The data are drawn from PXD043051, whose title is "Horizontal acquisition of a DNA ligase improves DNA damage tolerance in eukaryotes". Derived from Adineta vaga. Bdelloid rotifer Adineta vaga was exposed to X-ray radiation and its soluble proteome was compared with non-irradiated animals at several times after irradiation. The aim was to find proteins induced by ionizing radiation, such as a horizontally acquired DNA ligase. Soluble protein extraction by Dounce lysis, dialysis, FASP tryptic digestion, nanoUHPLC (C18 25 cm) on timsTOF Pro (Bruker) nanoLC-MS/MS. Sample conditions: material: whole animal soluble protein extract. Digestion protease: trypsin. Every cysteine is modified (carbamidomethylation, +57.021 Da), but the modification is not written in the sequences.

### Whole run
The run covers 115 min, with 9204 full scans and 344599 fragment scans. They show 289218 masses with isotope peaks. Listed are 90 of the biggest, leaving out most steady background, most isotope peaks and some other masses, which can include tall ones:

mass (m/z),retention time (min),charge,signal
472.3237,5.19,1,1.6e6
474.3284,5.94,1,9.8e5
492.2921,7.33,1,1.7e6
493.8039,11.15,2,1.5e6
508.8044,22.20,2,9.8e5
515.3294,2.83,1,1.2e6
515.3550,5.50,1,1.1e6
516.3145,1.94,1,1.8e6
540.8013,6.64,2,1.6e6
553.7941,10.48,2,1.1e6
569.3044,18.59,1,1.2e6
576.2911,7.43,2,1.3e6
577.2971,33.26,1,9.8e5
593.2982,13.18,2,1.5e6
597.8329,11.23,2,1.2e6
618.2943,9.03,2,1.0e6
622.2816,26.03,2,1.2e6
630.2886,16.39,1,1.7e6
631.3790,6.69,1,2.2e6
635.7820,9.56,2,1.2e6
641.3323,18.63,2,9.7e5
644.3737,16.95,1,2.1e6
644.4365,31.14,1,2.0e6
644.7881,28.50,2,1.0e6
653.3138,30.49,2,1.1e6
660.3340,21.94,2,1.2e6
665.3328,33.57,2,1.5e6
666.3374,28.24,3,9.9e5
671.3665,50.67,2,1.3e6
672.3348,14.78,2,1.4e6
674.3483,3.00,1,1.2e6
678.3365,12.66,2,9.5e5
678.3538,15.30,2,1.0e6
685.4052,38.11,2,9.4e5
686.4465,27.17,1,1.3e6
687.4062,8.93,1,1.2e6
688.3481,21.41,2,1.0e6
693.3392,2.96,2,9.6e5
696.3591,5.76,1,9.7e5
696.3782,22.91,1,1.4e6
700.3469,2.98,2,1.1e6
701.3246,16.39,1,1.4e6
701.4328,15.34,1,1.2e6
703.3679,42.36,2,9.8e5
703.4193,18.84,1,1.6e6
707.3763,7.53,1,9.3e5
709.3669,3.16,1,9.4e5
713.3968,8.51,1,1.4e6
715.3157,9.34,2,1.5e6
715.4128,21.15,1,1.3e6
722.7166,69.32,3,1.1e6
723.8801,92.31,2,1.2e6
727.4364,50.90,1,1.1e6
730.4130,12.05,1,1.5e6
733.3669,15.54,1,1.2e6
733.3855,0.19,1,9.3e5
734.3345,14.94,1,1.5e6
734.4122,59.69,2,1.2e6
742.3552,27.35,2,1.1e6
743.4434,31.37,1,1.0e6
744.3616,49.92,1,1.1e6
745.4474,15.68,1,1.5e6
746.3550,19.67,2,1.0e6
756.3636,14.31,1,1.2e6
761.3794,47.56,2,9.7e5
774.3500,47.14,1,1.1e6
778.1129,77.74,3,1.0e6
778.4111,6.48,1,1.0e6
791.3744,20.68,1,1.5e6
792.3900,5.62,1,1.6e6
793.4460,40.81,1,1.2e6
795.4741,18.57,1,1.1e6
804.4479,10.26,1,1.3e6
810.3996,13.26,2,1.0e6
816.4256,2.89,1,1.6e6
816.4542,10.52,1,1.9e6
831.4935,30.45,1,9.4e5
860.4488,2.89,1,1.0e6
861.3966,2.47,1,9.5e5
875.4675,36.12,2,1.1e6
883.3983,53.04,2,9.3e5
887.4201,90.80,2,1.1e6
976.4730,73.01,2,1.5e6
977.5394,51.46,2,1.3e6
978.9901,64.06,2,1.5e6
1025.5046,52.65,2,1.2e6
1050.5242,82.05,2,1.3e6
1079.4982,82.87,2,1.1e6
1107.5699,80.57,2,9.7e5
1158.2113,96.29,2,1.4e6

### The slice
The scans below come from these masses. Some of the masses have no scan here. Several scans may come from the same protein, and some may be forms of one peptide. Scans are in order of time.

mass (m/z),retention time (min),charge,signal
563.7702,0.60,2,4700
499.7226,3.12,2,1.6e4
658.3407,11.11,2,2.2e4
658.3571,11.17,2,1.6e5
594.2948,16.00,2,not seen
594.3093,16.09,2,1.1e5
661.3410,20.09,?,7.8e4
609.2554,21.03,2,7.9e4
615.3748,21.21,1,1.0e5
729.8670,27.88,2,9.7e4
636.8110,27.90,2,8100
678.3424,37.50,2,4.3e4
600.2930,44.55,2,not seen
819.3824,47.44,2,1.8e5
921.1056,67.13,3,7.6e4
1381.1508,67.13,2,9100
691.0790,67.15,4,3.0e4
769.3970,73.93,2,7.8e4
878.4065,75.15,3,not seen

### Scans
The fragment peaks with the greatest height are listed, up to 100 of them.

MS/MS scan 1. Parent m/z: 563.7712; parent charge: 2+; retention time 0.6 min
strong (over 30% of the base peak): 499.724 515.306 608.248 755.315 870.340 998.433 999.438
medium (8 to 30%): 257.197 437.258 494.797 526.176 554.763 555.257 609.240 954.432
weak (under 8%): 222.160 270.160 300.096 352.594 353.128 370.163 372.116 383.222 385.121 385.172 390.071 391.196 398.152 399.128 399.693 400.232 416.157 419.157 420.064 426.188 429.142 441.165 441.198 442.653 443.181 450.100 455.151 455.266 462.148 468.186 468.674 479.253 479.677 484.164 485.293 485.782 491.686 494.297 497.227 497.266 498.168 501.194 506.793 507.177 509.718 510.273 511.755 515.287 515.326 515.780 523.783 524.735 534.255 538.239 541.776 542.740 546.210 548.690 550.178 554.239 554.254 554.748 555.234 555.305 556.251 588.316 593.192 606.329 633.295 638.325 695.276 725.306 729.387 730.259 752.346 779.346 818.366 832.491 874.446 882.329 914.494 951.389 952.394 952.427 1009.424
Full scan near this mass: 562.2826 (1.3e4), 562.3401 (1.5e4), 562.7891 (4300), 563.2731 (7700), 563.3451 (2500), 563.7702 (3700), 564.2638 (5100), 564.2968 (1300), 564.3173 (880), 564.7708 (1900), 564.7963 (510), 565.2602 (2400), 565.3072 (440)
Matched peaks: 608.248: y5, 755.315: y6 +F, 870.340: y7 +D, 998.433: y8 +K, 499.724: y8^2+, 257.197: b2 +KK, 606.329: b5 +DFS, 952.427: b8 +CAD, 588.316: b5-H2O, 554.763: parent-H2O^2+, 555.257: parent-NH3^2+, 391.196: int KDF, 999.438: y8 isotope
First choice: KKDFSCADR
Certainty: high

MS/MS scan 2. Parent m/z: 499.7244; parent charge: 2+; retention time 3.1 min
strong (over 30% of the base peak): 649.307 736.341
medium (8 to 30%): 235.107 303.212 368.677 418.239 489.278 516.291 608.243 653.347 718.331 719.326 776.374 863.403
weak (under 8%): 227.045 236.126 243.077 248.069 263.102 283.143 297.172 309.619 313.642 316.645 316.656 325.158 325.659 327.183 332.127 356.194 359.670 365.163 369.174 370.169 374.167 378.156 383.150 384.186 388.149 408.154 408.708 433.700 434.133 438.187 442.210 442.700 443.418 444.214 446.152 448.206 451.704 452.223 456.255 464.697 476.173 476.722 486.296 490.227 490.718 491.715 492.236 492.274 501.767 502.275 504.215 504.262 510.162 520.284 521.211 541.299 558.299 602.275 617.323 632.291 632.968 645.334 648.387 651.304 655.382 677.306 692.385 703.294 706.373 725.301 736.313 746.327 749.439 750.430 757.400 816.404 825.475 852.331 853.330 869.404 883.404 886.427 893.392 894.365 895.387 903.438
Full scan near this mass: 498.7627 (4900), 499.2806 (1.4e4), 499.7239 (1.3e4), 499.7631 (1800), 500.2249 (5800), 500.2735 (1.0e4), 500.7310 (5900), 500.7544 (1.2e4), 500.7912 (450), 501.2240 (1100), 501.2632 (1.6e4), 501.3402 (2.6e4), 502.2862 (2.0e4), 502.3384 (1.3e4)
Matched peaks: 303.212: y2 +RK, 418.239: y3 +D, 489.278: y4 +A, 649.307: y5 +C, 325.158: y5^2+, 736.341: y6 +S, 368.677: y6^2+, 883.404: y7 +F, 442.210: y7^2+, 263.102: b2 +DF, 510.162: b4 +SC, 852.331: b7 +ADR, 632.291: y5-NH3, 316.645: y5-NH3^2+, 718.331: y6-H2O, 719.326: y6-NH3, 359.670: y6-H2O^2+, 433.700: y7-NH3^2+, 332.127: b3-H2O, 235.107: a2, 490.718: parent-H2O^2+, 248.069: int SC, 434.133: int SCAD
First choice: DFSCADRK
Certainty: high

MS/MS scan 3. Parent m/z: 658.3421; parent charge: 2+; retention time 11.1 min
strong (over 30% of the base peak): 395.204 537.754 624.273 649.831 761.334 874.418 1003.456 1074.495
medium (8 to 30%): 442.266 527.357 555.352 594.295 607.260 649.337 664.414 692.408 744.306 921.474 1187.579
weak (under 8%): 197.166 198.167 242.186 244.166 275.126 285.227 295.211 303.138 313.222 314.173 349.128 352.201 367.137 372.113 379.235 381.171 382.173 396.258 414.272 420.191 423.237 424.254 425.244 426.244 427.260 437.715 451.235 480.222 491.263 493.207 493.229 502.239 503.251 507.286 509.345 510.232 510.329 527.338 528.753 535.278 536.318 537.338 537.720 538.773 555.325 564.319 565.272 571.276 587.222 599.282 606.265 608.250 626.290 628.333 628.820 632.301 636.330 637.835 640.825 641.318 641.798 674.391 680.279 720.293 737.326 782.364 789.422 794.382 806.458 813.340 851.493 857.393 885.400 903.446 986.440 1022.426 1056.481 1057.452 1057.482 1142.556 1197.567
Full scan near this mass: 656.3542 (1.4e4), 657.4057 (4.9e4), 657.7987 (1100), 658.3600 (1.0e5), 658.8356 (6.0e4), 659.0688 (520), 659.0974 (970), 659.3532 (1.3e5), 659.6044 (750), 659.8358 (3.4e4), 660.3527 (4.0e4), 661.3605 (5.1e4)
Matched peaks: 395.204: y3 +GYR, 624.273: y5 +S[Formyl]N, 761.334: y6 +H, 381.171: y6^2+, 874.418: y7 +L, 437.715: y7^2+, 1003.456: y8 +E, 502.239: y8^2+, 1074.495: y9 +A, 537.754: y9^2+, 1187.579: y10 +L, 594.295: y10^2+, 242.186: b2 +KL, 313.222: b3 +A, 442.266: b4 +E, 555.352: b5 +L, 692.408: b6 +H, 921.474: b8 +S[Formyl]N, 606.265: y5-H2O, 744.306: y6-NH3, 857.393: y7-NH3, 986.440: y8-NH3, 493.229: y8-H2O^2+, 1056.481: y9-H2O, 1057.482: y9-NH3, 528.753: y9-H2O^2+, 295.211: b3-H2O, 424.254: b4-H2O, 425.244: b4-NH3, 537.338: b5-H2O, 674.391: b6-H2O, 789.422: b7-H2O, 285.227: a3, 414.272: a4, 527.357: a5, 664.414: a6, 649.337: parent-H2O^2+, 649.831: parent-NH3^2+, 314.173: int LAE, 349.128: int HS[Formyl]N-H2O, 367.137: int HS[Formyl]N, 480.222: int LHS[Formyl]N
First choice: KLAELHS[Formyl]NGYR
Certainty: low
Runners-up: KLAELHNS[Formyl]GYR (very low)
The peaks leave doubt about the order of one residue pair.

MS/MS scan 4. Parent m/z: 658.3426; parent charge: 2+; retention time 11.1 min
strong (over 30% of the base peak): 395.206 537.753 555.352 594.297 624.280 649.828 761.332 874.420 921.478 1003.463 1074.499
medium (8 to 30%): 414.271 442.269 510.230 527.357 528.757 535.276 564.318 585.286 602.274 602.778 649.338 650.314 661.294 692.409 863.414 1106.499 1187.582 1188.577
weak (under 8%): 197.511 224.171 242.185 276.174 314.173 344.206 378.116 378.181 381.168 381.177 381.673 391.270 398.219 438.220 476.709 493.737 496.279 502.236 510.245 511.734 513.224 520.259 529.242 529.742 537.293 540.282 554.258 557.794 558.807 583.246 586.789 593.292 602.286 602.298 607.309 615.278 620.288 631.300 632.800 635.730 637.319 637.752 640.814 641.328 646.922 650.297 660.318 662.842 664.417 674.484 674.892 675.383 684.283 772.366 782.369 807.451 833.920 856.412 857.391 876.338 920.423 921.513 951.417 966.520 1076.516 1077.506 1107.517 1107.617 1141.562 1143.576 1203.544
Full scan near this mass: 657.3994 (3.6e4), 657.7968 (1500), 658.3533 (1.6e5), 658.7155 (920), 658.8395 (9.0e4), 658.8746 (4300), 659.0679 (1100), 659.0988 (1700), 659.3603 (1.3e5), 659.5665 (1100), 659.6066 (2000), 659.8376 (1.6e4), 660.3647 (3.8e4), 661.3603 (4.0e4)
Matched peaks: 395.206: y3 +GYR, 624.280: y5 +S[Formyl]N, 761.332: y6 +H, 381.168: y6^2+, 874.420: y7 +L, 1003.463: y8 +E, 502.236: y8^2+, 1074.499: y9 +A, 537.753: y9^2+, 1187.582: y10 +L, 594.297: y10^2+, 242.185: b2 +KL, 442.269: b4 +AE, 555.352: b5 +L, 692.409: b6 +H, 807.451: b7 +S[Formyl], 921.478: b8 +N, 1141.562: b10 +GY, 378.181: y3-NH3, 856.412: y7-H2O, 857.391: y7-NH3, 529.242: y9-NH3^2+, 585.286: y10-H2O^2+, 675.383: b6-NH3, 414.271: a4, 527.357: a5, 664.417: a6, 649.338: parent-H2O^2+, 649.828: parent-NH3^2+, 314.173: int LAE, 1188.577: y10 isotope
First choice: KLAELHS[Formyl]NGYR
Certainty: fairly high

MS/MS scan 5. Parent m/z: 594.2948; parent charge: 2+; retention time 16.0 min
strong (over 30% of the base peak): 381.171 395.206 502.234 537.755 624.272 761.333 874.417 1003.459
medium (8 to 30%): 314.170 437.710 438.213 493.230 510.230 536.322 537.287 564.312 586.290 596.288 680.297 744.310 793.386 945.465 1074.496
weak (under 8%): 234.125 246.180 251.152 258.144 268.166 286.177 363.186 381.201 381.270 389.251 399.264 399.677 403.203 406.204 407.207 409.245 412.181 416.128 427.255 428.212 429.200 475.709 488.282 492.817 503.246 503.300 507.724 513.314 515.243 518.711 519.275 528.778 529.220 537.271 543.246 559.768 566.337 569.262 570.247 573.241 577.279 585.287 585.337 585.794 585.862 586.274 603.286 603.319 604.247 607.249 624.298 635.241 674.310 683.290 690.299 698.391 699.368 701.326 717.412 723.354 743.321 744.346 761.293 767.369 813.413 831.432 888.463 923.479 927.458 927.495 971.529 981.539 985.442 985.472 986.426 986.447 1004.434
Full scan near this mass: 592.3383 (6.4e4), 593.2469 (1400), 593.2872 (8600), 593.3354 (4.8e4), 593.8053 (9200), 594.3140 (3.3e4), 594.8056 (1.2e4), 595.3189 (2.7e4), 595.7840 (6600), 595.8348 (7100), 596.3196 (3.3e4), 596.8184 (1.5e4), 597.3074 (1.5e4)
Relative to scan 4, the neutral mass is about 128.10 Da lighter. Shared peaks include that scan's y5, y6, y6^2+, y7, y8, y8^2+, y9 and y9^2+. Shifted by that mass: scan 4's b4 to 314.170 (b3 here), b5 to 427.255 (b4 here), b6 to 564.312 (b5 here), b8 to 793.386 (b7 here).
Matched peaks: 395.206: y3 +GYR, 624.272: y5 +S[Formyl]N, 761.333: y6 +H, 381.171: y6^2+, 874.417: y7 +L, 437.710: y7^2+, 1003.459: y8 +E, 502.234: y8^2+, 1074.496: y9 +A, 537.755: y9^2+, 314.170: b3 +LAE, 427.255: b4 +L, 564.312: b5 +H, 793.386: b7 +S[Formyl]N, 607.249: y5-NH3, 743.321: y6-H2O, 744.310: y6-NH3, 429.200: y7-NH3^2+, 985.442: y8-H2O, 986.426: y8-NH3, 493.230: y8-H2O^2+, 409.245: b4-H2O, 286.177: a3, 536.322: a5, 585.287: parent-H2O^2+, 251.152: int LH, 438.213: y7^2+ isotope, 585.794: parent-H2O^2+ isotope, 986.447: y8-H2O isotope
First choice: LAELHS[Formyl]NGYR
Certainty: fairly high

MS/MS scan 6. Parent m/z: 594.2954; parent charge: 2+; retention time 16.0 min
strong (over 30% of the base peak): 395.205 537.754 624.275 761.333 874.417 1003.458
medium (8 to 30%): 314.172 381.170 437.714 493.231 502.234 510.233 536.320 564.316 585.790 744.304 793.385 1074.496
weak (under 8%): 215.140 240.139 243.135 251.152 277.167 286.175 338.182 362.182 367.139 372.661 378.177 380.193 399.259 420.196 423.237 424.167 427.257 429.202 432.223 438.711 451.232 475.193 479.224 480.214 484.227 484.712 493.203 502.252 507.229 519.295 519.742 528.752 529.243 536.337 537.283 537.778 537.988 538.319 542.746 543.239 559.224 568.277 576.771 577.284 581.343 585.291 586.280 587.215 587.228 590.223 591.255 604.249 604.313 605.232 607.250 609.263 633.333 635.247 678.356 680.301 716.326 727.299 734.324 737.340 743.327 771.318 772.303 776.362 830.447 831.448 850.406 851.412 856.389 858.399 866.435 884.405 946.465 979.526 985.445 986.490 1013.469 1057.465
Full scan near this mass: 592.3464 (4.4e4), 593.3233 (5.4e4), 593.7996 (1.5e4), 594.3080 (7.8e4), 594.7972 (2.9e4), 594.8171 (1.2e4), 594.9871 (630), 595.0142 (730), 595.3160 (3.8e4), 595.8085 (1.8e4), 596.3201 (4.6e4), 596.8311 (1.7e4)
The same precursor as scan 5 and at about the same time. Shared peaks include that scan's y6, y6^2+, y7, y7^2+, y8, y8^2+, y9 and y9^2+.
Matched peaks: 338.182: y2 +YR, 395.205: y3 +G, 624.275: y5 +S[Formyl]N, 761.333: y6 +H, 381.170: y6^2+, 874.417: y7 +L, 437.714: y7^2+, 1003.458: y8 +E, 502.234: y8^2+, 1074.496: y9 +A, 537.754: y9^2+, 314.172: b3 +LAE, 427.257: b4 +L, 564.316: b5 +H, 793.385: b7 +S[Formyl]N, 850.406: b8 +G, 1013.469: b9 +Y, 378.177: y3-NH3, 607.250: y5-NH3, 743.327: y6-H2O, 744.304: y6-NH3, 372.661: y6-NH3^2+, 429.202: y7-NH3^2+, 985.445: y8-H2O, 493.231: y8-H2O^2+, 1057.465: y9-NH3, 528.752: y9-H2O^2+, 529.243: y9-NH3^2+, 776.362: b7-NH3, 286.175: a3, 399.259: a4, 536.320: a5, 585.291: parent-H2O^2+, 215.140: int EL-CO, 243.135: int EL, 251.152: int LH, 362.182: int ELH-H2O, 367.139: int HS[Formyl]N, 380.193: int ELH, 451.232: int AELH, 585.790: parent-H2O^2+ isotope
First choice: LAELHS[Formyl]NGYR
Certainty: medium
Runners-up: LAELHNS[Formyl]GYR (very low)
The peaks leave doubt about the order of one residue pair.

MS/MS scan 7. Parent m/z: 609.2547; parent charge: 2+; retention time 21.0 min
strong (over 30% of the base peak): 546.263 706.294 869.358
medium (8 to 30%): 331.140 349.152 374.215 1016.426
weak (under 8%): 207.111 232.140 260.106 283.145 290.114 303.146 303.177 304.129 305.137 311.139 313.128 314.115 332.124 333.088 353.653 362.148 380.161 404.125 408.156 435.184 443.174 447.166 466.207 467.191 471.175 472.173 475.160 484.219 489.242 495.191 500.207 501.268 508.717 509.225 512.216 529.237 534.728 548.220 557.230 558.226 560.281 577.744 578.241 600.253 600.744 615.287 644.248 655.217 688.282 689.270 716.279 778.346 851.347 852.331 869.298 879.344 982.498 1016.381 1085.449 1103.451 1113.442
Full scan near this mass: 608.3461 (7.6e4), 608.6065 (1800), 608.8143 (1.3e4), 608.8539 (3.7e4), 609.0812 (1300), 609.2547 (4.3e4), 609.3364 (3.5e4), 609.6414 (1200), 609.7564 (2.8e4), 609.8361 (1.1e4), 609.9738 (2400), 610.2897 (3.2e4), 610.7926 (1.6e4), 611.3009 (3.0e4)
Matched peaks: 232.140: y2 +GR, 303.177: y3 +A, 374.215: y4 +A, 489.242: y5 +D, 546.263: y6 +G, 706.294: y7 +C, 353.653: y7^2+, 869.358: y8 +Y, 435.184: y8^2+, 1016.426: y9 +F, 508.717: y9^2+, 1103.451: y10 +S, 349.152: b3 +NSF, 512.216: b4 +Y, 529.237: y6-NH3, 688.282: y7-H2O, 689.270: y7-NH3, 851.347: y8-H2O, 852.331: y8-NH3, 500.207: y9-NH3^2+, 1085.449: y10-H2O, 331.140: b3-H2O, 332.124: b3-NH3, 495.191: b4-NH3, 655.217: b5-NH3, 484.219: a4, 600.253: parent-H2O^2+, 600.744: parent-NH3^2+, 283.145: int FY-CO, 311.139: int FY, 333.088: int CGD, 404.125: int CGDA
First choice: NSFYCGDAAGR
Certainty: high

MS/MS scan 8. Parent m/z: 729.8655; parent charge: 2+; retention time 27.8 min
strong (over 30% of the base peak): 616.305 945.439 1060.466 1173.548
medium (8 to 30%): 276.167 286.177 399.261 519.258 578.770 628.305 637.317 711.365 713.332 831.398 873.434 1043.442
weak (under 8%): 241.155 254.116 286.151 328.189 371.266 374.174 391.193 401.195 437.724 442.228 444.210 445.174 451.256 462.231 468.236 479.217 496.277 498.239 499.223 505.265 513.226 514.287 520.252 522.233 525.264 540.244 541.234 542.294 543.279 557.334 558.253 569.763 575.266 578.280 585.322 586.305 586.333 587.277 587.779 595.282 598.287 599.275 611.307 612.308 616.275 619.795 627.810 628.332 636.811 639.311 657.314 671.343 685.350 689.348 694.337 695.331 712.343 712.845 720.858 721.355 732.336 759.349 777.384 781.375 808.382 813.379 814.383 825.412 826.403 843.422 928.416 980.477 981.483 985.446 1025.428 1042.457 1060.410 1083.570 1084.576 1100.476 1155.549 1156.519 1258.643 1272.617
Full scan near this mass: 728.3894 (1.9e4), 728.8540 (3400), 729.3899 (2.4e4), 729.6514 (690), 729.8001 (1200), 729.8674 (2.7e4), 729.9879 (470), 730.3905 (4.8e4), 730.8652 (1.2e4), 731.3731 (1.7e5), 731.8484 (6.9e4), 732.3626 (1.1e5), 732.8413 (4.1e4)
Matched peaks: 276.167: y2 +TR, 391.193: y3 +D, 462.231: y4 +A, 519.258: y5 +G, 616.305: y6 +P, 831.398: y8 +TN, 945.439: y9 +N, 1060.466: y10 +D, 1173.548: y11 +I, 587.277: y11^2+, 1272.617: y12 +V, 636.811: y12^2+, 286.177: b3 +SVV, 399.261: b4 +I, 514.287: b5 +D, 628.332: b6 +N, 843.422: b8 +TN, 599.275: y6-NH3, 813.379: y8-H2O, 928.416: y9-NH3, 1042.457: y10-H2O, 1043.442: y10-NH3, 1155.549: y11-H2O, 1156.519: y11-NH3, 578.280: y11-H2O^2+, 578.770: y11-NH3^2+, 627.810: y12-H2O^2+, 628.305: y12-NH3^2+, 496.277: b5-H2O, 611.307: b6-NH3, 711.365: b7-H2O, 825.412: b8-H2O, 826.403: b8-NH3, 980.477: b10-NH3, 371.266: a4, 720.858: parent-H2O^2+, 721.355: parent-NH3^2+, 328.189: int VID, 442.228: int VIDN, 444.210: int IDNT, 587.779: y11^2+ isotope, 637.317: y12^2+ isotope, 981.483: b10-NH3 isotope
First choice: SVVIDNTNPGADTR
Certainty: high

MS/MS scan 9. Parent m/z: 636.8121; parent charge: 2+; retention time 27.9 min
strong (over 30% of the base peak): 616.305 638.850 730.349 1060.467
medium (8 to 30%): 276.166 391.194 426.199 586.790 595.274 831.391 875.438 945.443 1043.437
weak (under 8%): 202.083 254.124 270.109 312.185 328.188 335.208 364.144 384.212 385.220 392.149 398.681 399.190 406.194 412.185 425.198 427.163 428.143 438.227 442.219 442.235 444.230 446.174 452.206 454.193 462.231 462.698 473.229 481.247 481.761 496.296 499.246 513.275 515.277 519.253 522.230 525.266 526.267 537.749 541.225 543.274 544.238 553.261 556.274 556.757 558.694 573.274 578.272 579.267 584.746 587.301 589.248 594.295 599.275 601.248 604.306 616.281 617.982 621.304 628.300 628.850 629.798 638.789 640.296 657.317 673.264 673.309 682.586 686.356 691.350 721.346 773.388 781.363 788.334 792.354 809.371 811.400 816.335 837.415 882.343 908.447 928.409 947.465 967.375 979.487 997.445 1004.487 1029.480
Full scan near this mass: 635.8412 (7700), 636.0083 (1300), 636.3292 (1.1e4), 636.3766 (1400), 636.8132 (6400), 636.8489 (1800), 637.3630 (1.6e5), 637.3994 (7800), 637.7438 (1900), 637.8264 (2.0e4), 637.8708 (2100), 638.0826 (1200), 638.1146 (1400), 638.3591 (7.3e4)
Against scan 8, this peptide measures about 186.11 Da lighter. The two peak together, so the shorter may have broken off the longer in the ion source. Recurring here: scan 8's y2, y3, y4, y5, y6, y8, y9 and y10. Shifted by that mass: scan 8's b5 to 328.188 (b3 here), b6 to 442.235 (b4 here), b8 to 657.317 (b6 here).
Matched peaks: 276.166: y2 +TR, 391.194: y3 +D, 462.231: y4 +A, 519.253: y5 +G, 616.305: y6 +P, 730.349: y7 +N, 831.391: y8 +T, 945.443: y9 +N, 473.229: y9^2+, 1060.467: y10 +D, 328.188: b3 +VID, 442.235: b4 +N, 543.274: b5 +T, 657.317: b6 +N, 811.400: b8 +PG, 997.445: b10 +AD, 599.275: y6-NH3, 928.409: y9-NH3, 1043.437: y10-NH3, 522.230: y10-NH3^2+, 578.272: y11-H2O^2+, 425.198: b4-NH3, 525.266: b5-H2O, 640.296: b6-NH3, 628.300: parent-NH3^2+
First choice: VIDNTNPGADTR
Certainty: high

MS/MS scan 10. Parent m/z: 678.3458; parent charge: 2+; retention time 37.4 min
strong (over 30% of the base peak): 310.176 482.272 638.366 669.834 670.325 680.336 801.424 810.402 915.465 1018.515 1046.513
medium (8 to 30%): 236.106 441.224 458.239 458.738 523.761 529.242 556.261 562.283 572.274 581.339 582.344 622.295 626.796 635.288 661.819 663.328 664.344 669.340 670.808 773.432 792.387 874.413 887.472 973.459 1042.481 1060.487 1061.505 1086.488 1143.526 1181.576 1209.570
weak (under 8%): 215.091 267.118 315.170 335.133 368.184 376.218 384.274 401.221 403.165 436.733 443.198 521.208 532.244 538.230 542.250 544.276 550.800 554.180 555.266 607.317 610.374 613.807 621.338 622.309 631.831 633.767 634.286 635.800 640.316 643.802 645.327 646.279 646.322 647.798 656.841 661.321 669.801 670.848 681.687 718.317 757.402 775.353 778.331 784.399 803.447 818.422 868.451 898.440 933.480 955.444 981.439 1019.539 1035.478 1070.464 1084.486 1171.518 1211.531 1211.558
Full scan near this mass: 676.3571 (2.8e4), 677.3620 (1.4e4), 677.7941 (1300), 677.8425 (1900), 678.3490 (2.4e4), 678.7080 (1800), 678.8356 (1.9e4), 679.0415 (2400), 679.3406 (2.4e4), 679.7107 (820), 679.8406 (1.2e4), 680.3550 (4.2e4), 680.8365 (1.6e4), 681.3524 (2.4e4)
Matched peaks: 310.176: y2 +YK, 441.224: y3 +M, 555.266: y4 +N, 718.317: y5 +Y, 775.353: y6 +G, 874.413: y7 +V, 1086.488: y9 +PD, 482.272: b4, 581.339: b5 +V, 638.366: b6 +G, 801.424: b7 +Y, 401.221: b7^2+, 915.465: b8 +N, 458.239: b8^2+, 1046.513: b9 +M, 523.761: b9^2+, 1209.570: b10 +Y, 538.230: y4-NH3, 1181.576: y10-H2O, 621.338: b6-NH3, 784.399: b7-NH3, 898.440: b8-NH3, 773.432: a7, 887.472: a8, 1018.515: a9, 669.340: parent-H2O^2+, 669.834: parent-NH3^2+, 335.133: int GYN, 532.244: int PDVGY, 646.279: int PDVGYN, 458.738: b8^2+ isotope
First choice: RIPDVGYNMYK
Certainty: high

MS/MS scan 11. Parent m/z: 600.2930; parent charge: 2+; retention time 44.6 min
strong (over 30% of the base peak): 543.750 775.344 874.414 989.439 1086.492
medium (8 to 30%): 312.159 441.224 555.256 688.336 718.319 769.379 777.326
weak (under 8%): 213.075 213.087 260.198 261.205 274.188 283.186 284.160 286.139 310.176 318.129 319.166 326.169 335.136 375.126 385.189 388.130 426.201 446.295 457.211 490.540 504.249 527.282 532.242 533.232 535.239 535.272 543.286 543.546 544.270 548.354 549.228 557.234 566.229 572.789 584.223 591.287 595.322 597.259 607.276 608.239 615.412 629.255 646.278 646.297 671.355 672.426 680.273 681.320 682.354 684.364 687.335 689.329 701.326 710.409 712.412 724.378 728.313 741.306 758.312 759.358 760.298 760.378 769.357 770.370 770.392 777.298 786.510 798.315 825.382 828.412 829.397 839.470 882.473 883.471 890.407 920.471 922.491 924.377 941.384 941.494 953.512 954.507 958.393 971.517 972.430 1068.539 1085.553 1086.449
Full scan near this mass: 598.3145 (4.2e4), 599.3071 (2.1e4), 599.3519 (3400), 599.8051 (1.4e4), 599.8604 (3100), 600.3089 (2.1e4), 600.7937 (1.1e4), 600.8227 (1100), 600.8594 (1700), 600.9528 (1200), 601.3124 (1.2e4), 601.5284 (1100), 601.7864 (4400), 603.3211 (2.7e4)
Compared with scan 10, this peptide measures about 156.11 Da lighter. Shared peaks include that scan's y2, y4, y5, y6, y7 and y9. Moved by the same mass: that scan's b4 to 326.169 (b3 here), b8 to 759.358 (b7 here), b9 to 890.407 (b8 here).
Matched peaks: 310.176: y2 +YK, 555.256: y4 +NM, 718.319: y5 +Y, 775.344: y6 +G, 874.414: y7 +V, 989.439: y8 +D, 1086.492: y9 +P, 543.750: y9^2+, 326.169: b3 +IPD, 759.358: b7, 890.407: b8 +M, 758.312: y6-NH3, 535.239: y9-NH3^2+, 591.287: parent-H2O^2+, 213.087: int PD, 335.136: int GYN, 532.242: int PDVGY, 646.278: int PDVGYN
First choice: IPDVGYNMYK
Certainty: high

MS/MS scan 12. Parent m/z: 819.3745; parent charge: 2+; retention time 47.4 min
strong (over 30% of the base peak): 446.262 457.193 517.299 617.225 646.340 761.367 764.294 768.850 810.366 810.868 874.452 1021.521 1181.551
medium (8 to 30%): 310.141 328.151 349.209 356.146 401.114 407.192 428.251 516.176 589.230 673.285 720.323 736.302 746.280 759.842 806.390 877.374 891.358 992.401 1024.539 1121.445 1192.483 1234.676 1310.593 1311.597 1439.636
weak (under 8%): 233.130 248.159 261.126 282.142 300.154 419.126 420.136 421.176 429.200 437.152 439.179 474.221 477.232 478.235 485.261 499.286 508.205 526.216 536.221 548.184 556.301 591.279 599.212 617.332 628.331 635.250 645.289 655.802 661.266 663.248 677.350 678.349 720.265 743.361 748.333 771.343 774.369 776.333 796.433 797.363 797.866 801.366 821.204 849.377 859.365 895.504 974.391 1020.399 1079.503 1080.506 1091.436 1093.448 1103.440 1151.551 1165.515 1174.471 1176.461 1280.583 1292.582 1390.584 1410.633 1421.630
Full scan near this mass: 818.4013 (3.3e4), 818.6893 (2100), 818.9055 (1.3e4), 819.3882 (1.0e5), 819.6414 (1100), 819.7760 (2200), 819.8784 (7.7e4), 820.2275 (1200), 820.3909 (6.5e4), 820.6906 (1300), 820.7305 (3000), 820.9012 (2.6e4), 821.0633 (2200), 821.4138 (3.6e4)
Matched peaks: 248.159: y2 +TK, 349.209: y3 +T, 446.262: y4 +P, 517.299: y5 +A, 646.340: y6 +E, 761.367: y7 +D, 874.452: y8 +L, 1021.521: y9 +F, 1181.551: y10 +C, 591.279: y10^2+, 1310.593: y11 +E, 655.802: y11^2+, 1439.636: y12 +E, 720.323: y12^2+, 768.850: y13^2+ +P, 328.151: b3 +TPE, 457.193: b4 +E, 617.225: b5 +C, 764.294: b6 +F, 877.374: b7 +L, 992.401: b8 +D, 1121.445: b9 +E, 1192.483: b10 +A, 1390.584: b12 +PT, 428.251: y4-H2O, 499.286: y5-H2O, 628.331: y6-H2O, 743.361: y7-H2O, 1292.582: y11-H2O, 1421.630: y12-H2O, 759.842: y13-H2O^2+, 310.141: b3-H2O, 439.179: b4-H2O, 599.212: b5-H2O, 746.280: b6-H2O, 859.365: b7-H2O, 974.391: b8-H2O, 1103.440: b9-H2O, 1174.471: b10-H2O, 300.154: a3, 429.200: a4, 589.230: a5, 736.302: a6, 849.377: a7, 1093.448: a9, 810.366: parent-H2O^2+, 356.146: int PEE, 401.114: int EEC-H2O, 419.126: int EEC, 437.152: int ECF, 516.176: int PEEC, 536.221: int CFLD, 663.248: int PEECF, 776.333: int PEECFL, 810.868: parent-H2O^2+ isotope, 1311.597: y11 isotope
First choice: TPEECFLDEAPTTK
Certainty: high
Further peaks fit a co-eluting peptide: LLEEACIETVDSQK, 2+, precursor 817.90. Ions: 477.232: y4, 485.261: b4, 556.301: b5, 677.350: y6, 806.390: y7, 1079.503: y9

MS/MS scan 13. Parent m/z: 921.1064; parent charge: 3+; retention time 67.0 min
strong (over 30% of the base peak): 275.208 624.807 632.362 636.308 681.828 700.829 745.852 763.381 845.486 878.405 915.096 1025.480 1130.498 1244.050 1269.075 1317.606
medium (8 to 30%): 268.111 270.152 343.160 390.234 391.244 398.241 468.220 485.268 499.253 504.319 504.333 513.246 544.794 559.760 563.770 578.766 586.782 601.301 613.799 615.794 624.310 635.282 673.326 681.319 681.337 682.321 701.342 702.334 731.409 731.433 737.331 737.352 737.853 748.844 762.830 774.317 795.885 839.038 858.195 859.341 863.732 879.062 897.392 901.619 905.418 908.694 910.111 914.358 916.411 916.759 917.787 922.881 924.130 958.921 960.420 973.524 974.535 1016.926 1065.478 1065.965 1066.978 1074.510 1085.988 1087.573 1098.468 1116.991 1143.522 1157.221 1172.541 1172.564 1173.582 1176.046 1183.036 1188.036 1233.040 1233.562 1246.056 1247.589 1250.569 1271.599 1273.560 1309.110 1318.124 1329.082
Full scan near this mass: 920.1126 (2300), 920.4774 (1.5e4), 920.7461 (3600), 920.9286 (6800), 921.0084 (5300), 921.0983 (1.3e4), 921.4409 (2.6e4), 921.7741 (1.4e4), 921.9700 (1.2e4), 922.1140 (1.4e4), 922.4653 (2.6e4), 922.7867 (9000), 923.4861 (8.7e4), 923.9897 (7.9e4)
Matched peaks: 275.208: y2 +KK, 390.234: y3 +D, 632.362: y5 +EI, 731.433: y6 +V, 845.486: y7 +N, 973.524: y8 +Q, 1087.573: y9 +N, 1247.589: y10 +C, 624.310: y10^2+, 681.319: y11^2+ +N, 745.852: y12^2+ +E, 1233.040: y20^2+, 398.241: b4, 763.381: b7 +AM[Oxidation]F, 878.405: b8 +D, 1025.480: b9 +F, 513.246: b9^2+, 1172.541: b10 +F, 586.782: b10^2+, 1271.599: b11 +V, 636.308: b11^2+, 700.829: b12^2+ +E, 958.921: b16^2+, 1065.478: b18^2+ +NV, 1244.050: b21^2+ +EID, 615.794: y10-NH3^2+, 737.331: y12-NH3^2+, 748.844: b13-H2O^2+, 915.096: parent-H2O^3+, 343.160: int VEN, 635.282: int PATAM[Oxidation]F
First choice: KPATAM[Oxidation]FDFFVENCNQNVEIDKK
Certainty: high

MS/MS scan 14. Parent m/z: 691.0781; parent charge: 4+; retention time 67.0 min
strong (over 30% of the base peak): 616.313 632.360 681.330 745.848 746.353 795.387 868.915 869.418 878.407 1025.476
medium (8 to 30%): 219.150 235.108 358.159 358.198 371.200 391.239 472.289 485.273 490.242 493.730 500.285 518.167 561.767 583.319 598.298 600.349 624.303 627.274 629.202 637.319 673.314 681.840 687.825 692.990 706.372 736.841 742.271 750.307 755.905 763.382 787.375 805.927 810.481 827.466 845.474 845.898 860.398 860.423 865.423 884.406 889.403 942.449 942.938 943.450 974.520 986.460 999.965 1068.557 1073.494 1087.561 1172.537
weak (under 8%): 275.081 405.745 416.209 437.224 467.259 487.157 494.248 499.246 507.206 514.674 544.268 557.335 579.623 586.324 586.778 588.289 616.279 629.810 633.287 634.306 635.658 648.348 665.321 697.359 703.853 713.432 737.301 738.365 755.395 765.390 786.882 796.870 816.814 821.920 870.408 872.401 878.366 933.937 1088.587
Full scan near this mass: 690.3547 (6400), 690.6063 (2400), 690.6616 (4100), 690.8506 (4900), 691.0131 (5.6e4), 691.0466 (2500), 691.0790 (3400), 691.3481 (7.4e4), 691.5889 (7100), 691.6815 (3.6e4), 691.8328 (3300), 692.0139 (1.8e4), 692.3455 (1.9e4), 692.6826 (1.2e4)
The same neutral mass as scan 13, at another charge and at about the same time. The peaks in common include scan 13's b10, b10^2+, y5, y7, y9, y10^2+, y11^2+ and y12^2+.
Matched peaks: 632.360: y5, 845.474: y7 +NV, 1087.561: y9 +NQ, 624.303: y10^2+ +C, 681.330: y11^2+ +N, 745.848: y12^2+ +E, 795.387: y13^2+ +V, 868.915: y14^2+ +F, 579.623: y14^3+, 942.449: y15^2+ +F, 999.965: y16^2+ +D, 1073.494: y17^2+ +F, 616.313: b6, 763.382: b7 +F, 878.407: b8 +D, 1025.476: b9 +F, 1172.537: b10 +F, 586.778: b10^2+, 872.401: b22^3+, 827.466: y7-H2O, 736.841: y12-H2O^2+, 933.937: y15-NH3^2+, 598.298: b6-H2O, 746.353: b7-NH3, 860.398: b8-H2O, 275.081: int NC, 358.159: int EID, 518.167: int ENCN, 869.418: y14^2+ isotope
First choice: KPATAM[Oxidation]FDFFVENCNQNVEIDKK
Certainty: fairly high
Runners-up: KP[Oxidation]ATAMFDFFVENCNQNVEIDKK (very low)
Positional isomers that this scan does not fully resolve.

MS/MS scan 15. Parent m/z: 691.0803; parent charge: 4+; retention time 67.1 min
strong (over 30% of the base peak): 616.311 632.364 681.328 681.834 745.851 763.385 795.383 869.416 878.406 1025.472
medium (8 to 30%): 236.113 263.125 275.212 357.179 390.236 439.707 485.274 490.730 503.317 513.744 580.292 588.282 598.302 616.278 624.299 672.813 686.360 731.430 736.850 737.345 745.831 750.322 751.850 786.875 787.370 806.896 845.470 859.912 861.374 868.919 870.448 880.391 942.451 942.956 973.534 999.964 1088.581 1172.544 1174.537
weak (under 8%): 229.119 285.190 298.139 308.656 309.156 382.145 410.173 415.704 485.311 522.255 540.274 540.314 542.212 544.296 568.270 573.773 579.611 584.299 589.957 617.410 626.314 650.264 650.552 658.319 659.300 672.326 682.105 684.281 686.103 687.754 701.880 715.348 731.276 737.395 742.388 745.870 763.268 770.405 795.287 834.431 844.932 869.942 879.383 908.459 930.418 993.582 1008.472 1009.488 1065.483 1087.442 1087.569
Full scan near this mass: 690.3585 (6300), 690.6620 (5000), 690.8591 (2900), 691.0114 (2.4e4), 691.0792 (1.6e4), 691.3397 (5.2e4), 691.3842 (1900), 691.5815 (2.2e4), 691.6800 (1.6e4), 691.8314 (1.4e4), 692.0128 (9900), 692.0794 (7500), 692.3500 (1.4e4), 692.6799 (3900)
Same neutral mass as scan 13, in a different charge state and at about the same time. Recurring here: scan 13's y5, y6, y7, y8, y9, y10^2+, y11^2+ and y12^2+.
Matched peaks: 275.212: y2 +KK, 390.236: y3 +D, 503.317: y4 +I, 632.364: y5 +E, 731.430: y6 +V, 845.470: y7 +N, 973.534: y8 +Q, 1087.569: y9 +N, 544.296: y9^2+, 624.299: y10^2+ +C, 681.328: y11^2+ +N, 745.851: y12^2+ +E, 795.383: y13^2+ +V, 868.919: y14^2+ +F, 579.611: y14^3+, 942.451: y15^2+ +F, 999.964: y16^2+ +D, 616.311: b6, 308.656: b6^2+, 763.385: b7 +F, 878.406: b8 +D, 439.707: b8^2+, 1025.472: b9 +F, 1172.544: b10 +F, 1065.483: b18^2+, 485.311: y4-H2O, 672.326: y11-H2O^2+, 672.813: y11-NH3^2+, 736.850: y12-H2O^2+, 737.345: y12-NH3^2+, 786.875: y13-NH3^2+, 859.912: y14-H2O^2+, 598.302: b6-H2O, 861.374: b8-NH3, 229.119: int VE, 410.173: int FDF, 787.370: y13-NH3^2+ isotope, 869.416: y14^2+ isotope, 942.956: y15^2+ isotope
First choice: KPATAM[Oxidation]FDFFVENCNQNVEIDKK
Certainty: fairly high

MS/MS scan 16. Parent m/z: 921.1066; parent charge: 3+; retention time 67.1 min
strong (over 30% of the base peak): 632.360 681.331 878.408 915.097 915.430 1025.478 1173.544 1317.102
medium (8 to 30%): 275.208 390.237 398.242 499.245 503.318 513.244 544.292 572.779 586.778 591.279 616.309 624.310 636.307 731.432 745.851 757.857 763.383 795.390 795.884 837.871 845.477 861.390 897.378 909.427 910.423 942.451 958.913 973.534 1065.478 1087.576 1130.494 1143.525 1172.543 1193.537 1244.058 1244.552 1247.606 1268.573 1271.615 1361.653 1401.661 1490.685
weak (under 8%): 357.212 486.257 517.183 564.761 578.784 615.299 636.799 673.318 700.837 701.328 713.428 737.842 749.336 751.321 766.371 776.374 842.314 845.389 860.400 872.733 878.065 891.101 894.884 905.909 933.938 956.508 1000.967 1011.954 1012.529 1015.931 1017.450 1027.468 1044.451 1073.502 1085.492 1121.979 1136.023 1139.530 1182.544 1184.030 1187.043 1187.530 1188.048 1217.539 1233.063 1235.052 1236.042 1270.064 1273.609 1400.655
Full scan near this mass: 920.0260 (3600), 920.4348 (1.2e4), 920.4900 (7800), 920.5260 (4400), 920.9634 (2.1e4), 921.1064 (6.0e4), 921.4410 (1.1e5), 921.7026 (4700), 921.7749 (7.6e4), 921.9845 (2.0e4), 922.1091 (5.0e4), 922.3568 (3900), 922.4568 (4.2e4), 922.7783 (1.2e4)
The same precursor as scan 13 and at about the same time. Shared peaks include scan 13's y7, y8, y9, y10, y10^2+, y11^2+, y12^2+ and y20^2+.
Matched peaks: 275.208: y2 +KK, 390.237: y3 +D, 503.318: y4 +I, 632.360: y5 +E, 731.432: y6 +V, 845.477: y7 +N, 973.534: y8 +Q, 1087.576: y9 +N, 544.292: y9^2+, 1247.606: y10 +C, 624.310: y10^2+, 1361.653: y11 +N, 681.331: y11^2+, 1490.685: y12 +E, 745.851: y12^2+, 795.390: y13^2+ +V, 942.451: y15^2+ +FF, 1073.502: y17^2+ +FD, 1182.544: y19^2+ +AM[Oxidation], 1233.063: y20^2+ +T, 1268.573: y21^2+ +A, 1317.102: y22^2+ +P, 398.242: b4, 616.309: b6 +AM[Oxidation], 763.383: b7 +F, 878.408: b8 +D, 1025.478: b9 +F, 513.244: b9^2+, 1172.543: b10 +F, 586.778: b10^2+, 1271.615: b11 +V, 636.307: b11^2+, 1400.655: b12 +E, 700.837: b12^2+, 757.857: b13^2+ +N, 837.871: b14^2+ +C, 894.884: b15^2+ +N, 958.913: b16^2+ +Q, 1015.931: b17^2+ +N, 1065.478: b18^2+ +V, 1244.058: b21^2+ +EID, 713.428: y6-H2O, 357.212: y6-H2O^2+, 956.508: y8-NH3, 615.299: y10-H2O^2+, 933.938: y15-NH3^2+, 1173.544: y19-H2O^2+, 860.400: b8-H2O, 861.390: b8-NH3, 749.336: b13-NH3^2+, 1235.052: b21-H2O^2+, 915.097: parent-H2O^3+, 915.430: parent-NH3^3+, 486.257: int EIDK, 517.183: int NCNQ, 1244.552: b21^2+ isotope, 1401.661: b12 isotope
First choice: KPATAM[Oxidation]FDFFVENCNQNVEIDKK
Certainty: high

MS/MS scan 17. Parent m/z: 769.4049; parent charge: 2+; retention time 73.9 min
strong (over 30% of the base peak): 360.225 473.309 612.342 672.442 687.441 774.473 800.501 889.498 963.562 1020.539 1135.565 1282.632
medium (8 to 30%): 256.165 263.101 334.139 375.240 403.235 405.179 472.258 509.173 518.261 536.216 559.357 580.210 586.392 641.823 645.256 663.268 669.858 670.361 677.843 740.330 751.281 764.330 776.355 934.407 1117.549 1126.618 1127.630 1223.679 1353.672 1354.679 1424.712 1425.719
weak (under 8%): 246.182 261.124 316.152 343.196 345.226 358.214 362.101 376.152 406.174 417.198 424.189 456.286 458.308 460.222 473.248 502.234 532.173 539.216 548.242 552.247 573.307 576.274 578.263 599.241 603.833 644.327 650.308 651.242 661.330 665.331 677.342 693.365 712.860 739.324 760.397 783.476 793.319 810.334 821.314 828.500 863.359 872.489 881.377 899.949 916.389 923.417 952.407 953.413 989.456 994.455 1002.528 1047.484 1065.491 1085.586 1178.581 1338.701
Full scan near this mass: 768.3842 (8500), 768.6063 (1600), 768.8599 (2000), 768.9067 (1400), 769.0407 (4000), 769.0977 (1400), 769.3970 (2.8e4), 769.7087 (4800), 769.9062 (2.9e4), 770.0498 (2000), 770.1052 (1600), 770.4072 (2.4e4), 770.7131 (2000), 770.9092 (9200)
Matched peaks: 246.182: y2 +VK, 360.225: y3 +N, 473.309: y4 +I, 586.392: y5 +L, 687.441: y6 +T, 774.473: y7 +S, 889.498: y8 +D, 1020.539: y9 +M, 1135.565: y10 +D, 1282.632: y11 +F, 641.823: y11^2+, 1353.672: y12 +A, 677.342: y12^2+, 1424.712: y13 +A, 712.860: y13^2+, 256.165: b3 +IAA, 403.235: b4 +F, 518.261: b5 +D, 764.330: b7 +MD, 952.407: b9 +ST, 1065.491: b10 +L, 1178.581: b11 +I, 343.196: y3-NH3, 456.286: y4-NH3, 1002.528: y9-H2O, 1117.549: y10-H2O, 934.407: b9-H2O, 1047.484: b10-H2O, 375.240: a4, 760.397: parent-H2O^2+, 263.101: int FD, 334.139: int AFD, 362.101: int DMD, 405.179: int AAFD, 417.198: int DSTL, 509.173: int FDMD, 953.413: b9 isotope, 1354.679: y12 isotope, 1425.719: y13 isotope
First choice: IAAFDMDSTLINVK
Certainty: high
Further peaks fit a co-eluting peptide: SLDPYYQLTLAVR, 2+, precursor 769.92. Ions: 316.152: b3, 345.226: y3, 458.308: y4, 559.357: y5, 672.442: y6, 800.501: y7, 963.562: y8, 1223.679: y10, 1338.701: y11

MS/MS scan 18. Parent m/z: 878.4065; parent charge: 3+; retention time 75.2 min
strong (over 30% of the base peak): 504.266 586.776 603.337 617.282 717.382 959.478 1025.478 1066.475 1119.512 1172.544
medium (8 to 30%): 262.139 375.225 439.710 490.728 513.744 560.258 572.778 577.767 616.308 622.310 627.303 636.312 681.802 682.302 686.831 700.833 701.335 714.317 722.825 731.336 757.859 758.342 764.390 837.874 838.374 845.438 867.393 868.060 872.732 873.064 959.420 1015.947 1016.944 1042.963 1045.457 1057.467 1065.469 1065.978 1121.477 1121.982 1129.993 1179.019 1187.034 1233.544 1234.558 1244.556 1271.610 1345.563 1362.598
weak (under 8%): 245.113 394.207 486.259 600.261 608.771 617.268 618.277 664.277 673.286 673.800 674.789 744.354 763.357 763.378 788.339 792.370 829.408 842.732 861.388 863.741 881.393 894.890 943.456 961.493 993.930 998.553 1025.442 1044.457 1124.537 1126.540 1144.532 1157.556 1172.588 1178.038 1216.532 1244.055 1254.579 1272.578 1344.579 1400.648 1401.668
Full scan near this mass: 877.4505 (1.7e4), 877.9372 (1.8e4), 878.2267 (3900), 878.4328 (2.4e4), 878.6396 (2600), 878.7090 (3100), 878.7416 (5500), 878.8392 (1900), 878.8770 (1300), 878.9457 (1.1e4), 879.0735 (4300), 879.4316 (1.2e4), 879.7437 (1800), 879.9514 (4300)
Against scan 14, this peptide measures about 128.09 Da lighter. Recurring here: scan 14's b6, b7, b9, b10 and b10^2+. Moved by the same mass, divided by the ion's charge: that scan's y5 to 504.266 (y4 here), y7 to 717.382 (y6 here), y9 to 959.478 (y8 here), y10^2+ to 560.258 (y9^2+ here), y11^2+ to 617.282 (y10^2+ here).
Matched peaks: 262.139: y2 +DK, 375.225: y3 +I, 504.266: y4 +E, 603.337: y5 +V, 717.382: y6 +N, 845.438: y7 +Q, 959.478: y8 +N, 1119.512: y9 +C, 560.258: y9^2+, 1233.544: y10 +N, 617.282: y10^2+, 1362.598: y11 +E, 681.802: y11^2+, 731.336: y12^2+ +V, 616.308: b6, 763.378: b7 +F, 439.710: b8^2+ +D, 1025.478: b9 +F, 1172.544: b10 +F, 586.776: b10^2+, 1271.610: b11 +V, 636.312: b11^2+, 1400.648: b12 +E, 700.833: b12^2+, 757.859: b13^2+ +N, 837.874: b14^2+ +C, 894.890: b15^2+ +N, 1015.947: b17^2+ +QN, 1065.469: b18^2+ +V, 1129.993: b19^2+ +E, 1244.055: b21^2+ +ID, 245.113: y2-NH3, 486.259: y4-H2O, 1216.532: y10-NH3, 608.771: y10-NH3^2+, 1344.579: y11-H2O, 1345.563: y11-NH3, 673.286: y11-NH3^2+, 722.825: y12-NH3^2+, 1244.556: y21-NH3^2+, 861.388: b8-NH3, 577.767: b10-H2O^2+, 1254.579: b11-NH3, 627.303: b11-H2O^2+, 1121.477: b19-NH3^2+, 1178.038: b20-NH3^2+, 872.732: parent-NH3^3+, 682.302: y11^2+ isotope, 701.335: b12^2+ isotope, 838.374: b14^2+ isotope, 873.064: parent-NH3^3+ isotope, 1065.978: b18^2+ isotope, 1066.475: b18^2+ 2nd isotope, 1121.982: b19-NH3^2+ isotope
First choice: KPATAM[Oxidation]FDFFVENCNQNVEIDK
Certainty: high

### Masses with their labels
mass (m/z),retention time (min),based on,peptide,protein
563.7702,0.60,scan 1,KKDFSCADR,Uncharacterized protein (A0A814QGM8)
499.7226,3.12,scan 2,DFSCADRK,Uncharacterized protein (A0A814QGM8)
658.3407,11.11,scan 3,KLAELHS[Formyl]NGYR (uncertain),"Uncharacterized protein (A0A814QGM8), if the peptide is right"
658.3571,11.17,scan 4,KLAELHS[Formyl]NGYR,Uncharacterized protein (A0A814QGM8)
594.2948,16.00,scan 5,LAELHS[Formyl]NGYR,Uncharacterized protein (A0A814QGM8)
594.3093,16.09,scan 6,LAELHS[Formyl]NGYR (uncertain),"Uncharacterized protein (A0A814QGM8), if the peptide is right"
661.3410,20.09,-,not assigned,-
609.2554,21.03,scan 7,NSFYCGDAAGR,Uncharacterized protein (A0A814QGM8)
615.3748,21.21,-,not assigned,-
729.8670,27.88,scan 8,SVVIDNTNPGADTR,Uncharacterized protein (A0A814QGM8)
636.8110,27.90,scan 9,VIDNTNPGADTR,Uncharacterized protein (A0A814QGM8)
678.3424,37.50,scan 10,RIPDVGYNMYK,Uncharacterized protein (A0A814QGM8)
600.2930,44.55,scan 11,IPDVGYNMYK,Uncharacterized protein (A0A814QGM8)
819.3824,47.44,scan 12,TPEECFLDEAPTTK,Uncharacterized protein (A0A814QGM8)
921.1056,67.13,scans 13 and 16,KPATAM[Oxidation]FDFFVENCNQNVEIDKK,Uncharacterized protein (A0A814QGM8)
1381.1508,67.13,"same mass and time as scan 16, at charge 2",KPATAM[Oxidation]FDFFVENCNQNVEIDKK,Uncharacterized protein (A0A814QGM8)
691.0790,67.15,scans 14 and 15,KPATAM[Oxidation]FDFFVENCNQNVEIDKK,Uncharacterized protein (A0A814QGM8)
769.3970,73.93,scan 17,IAAFDMDSTLINVK,Uncharacterized protein (A0A814QGM8)
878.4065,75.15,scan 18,KPATAM[Oxidation]FDFFVENCNQNVEIDK,Uncharacterized protein (A0A814QGM8)

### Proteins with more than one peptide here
- Scans 1, 2, 4, 5, 7, 8, 9, 10, 11, 12, 13, 14, 15, 16, 17 and 18: 13 peptides of Uncharacterized protein (EDS130_LOCUS15777, A0A814QGM8, Adineta ricciae). These scans cover residues 79-92, 114-124, 172-205, 214-223, 234-247, 329-342 and 385-395 of its 434 residues. Scans 3 and 6 may belong here too.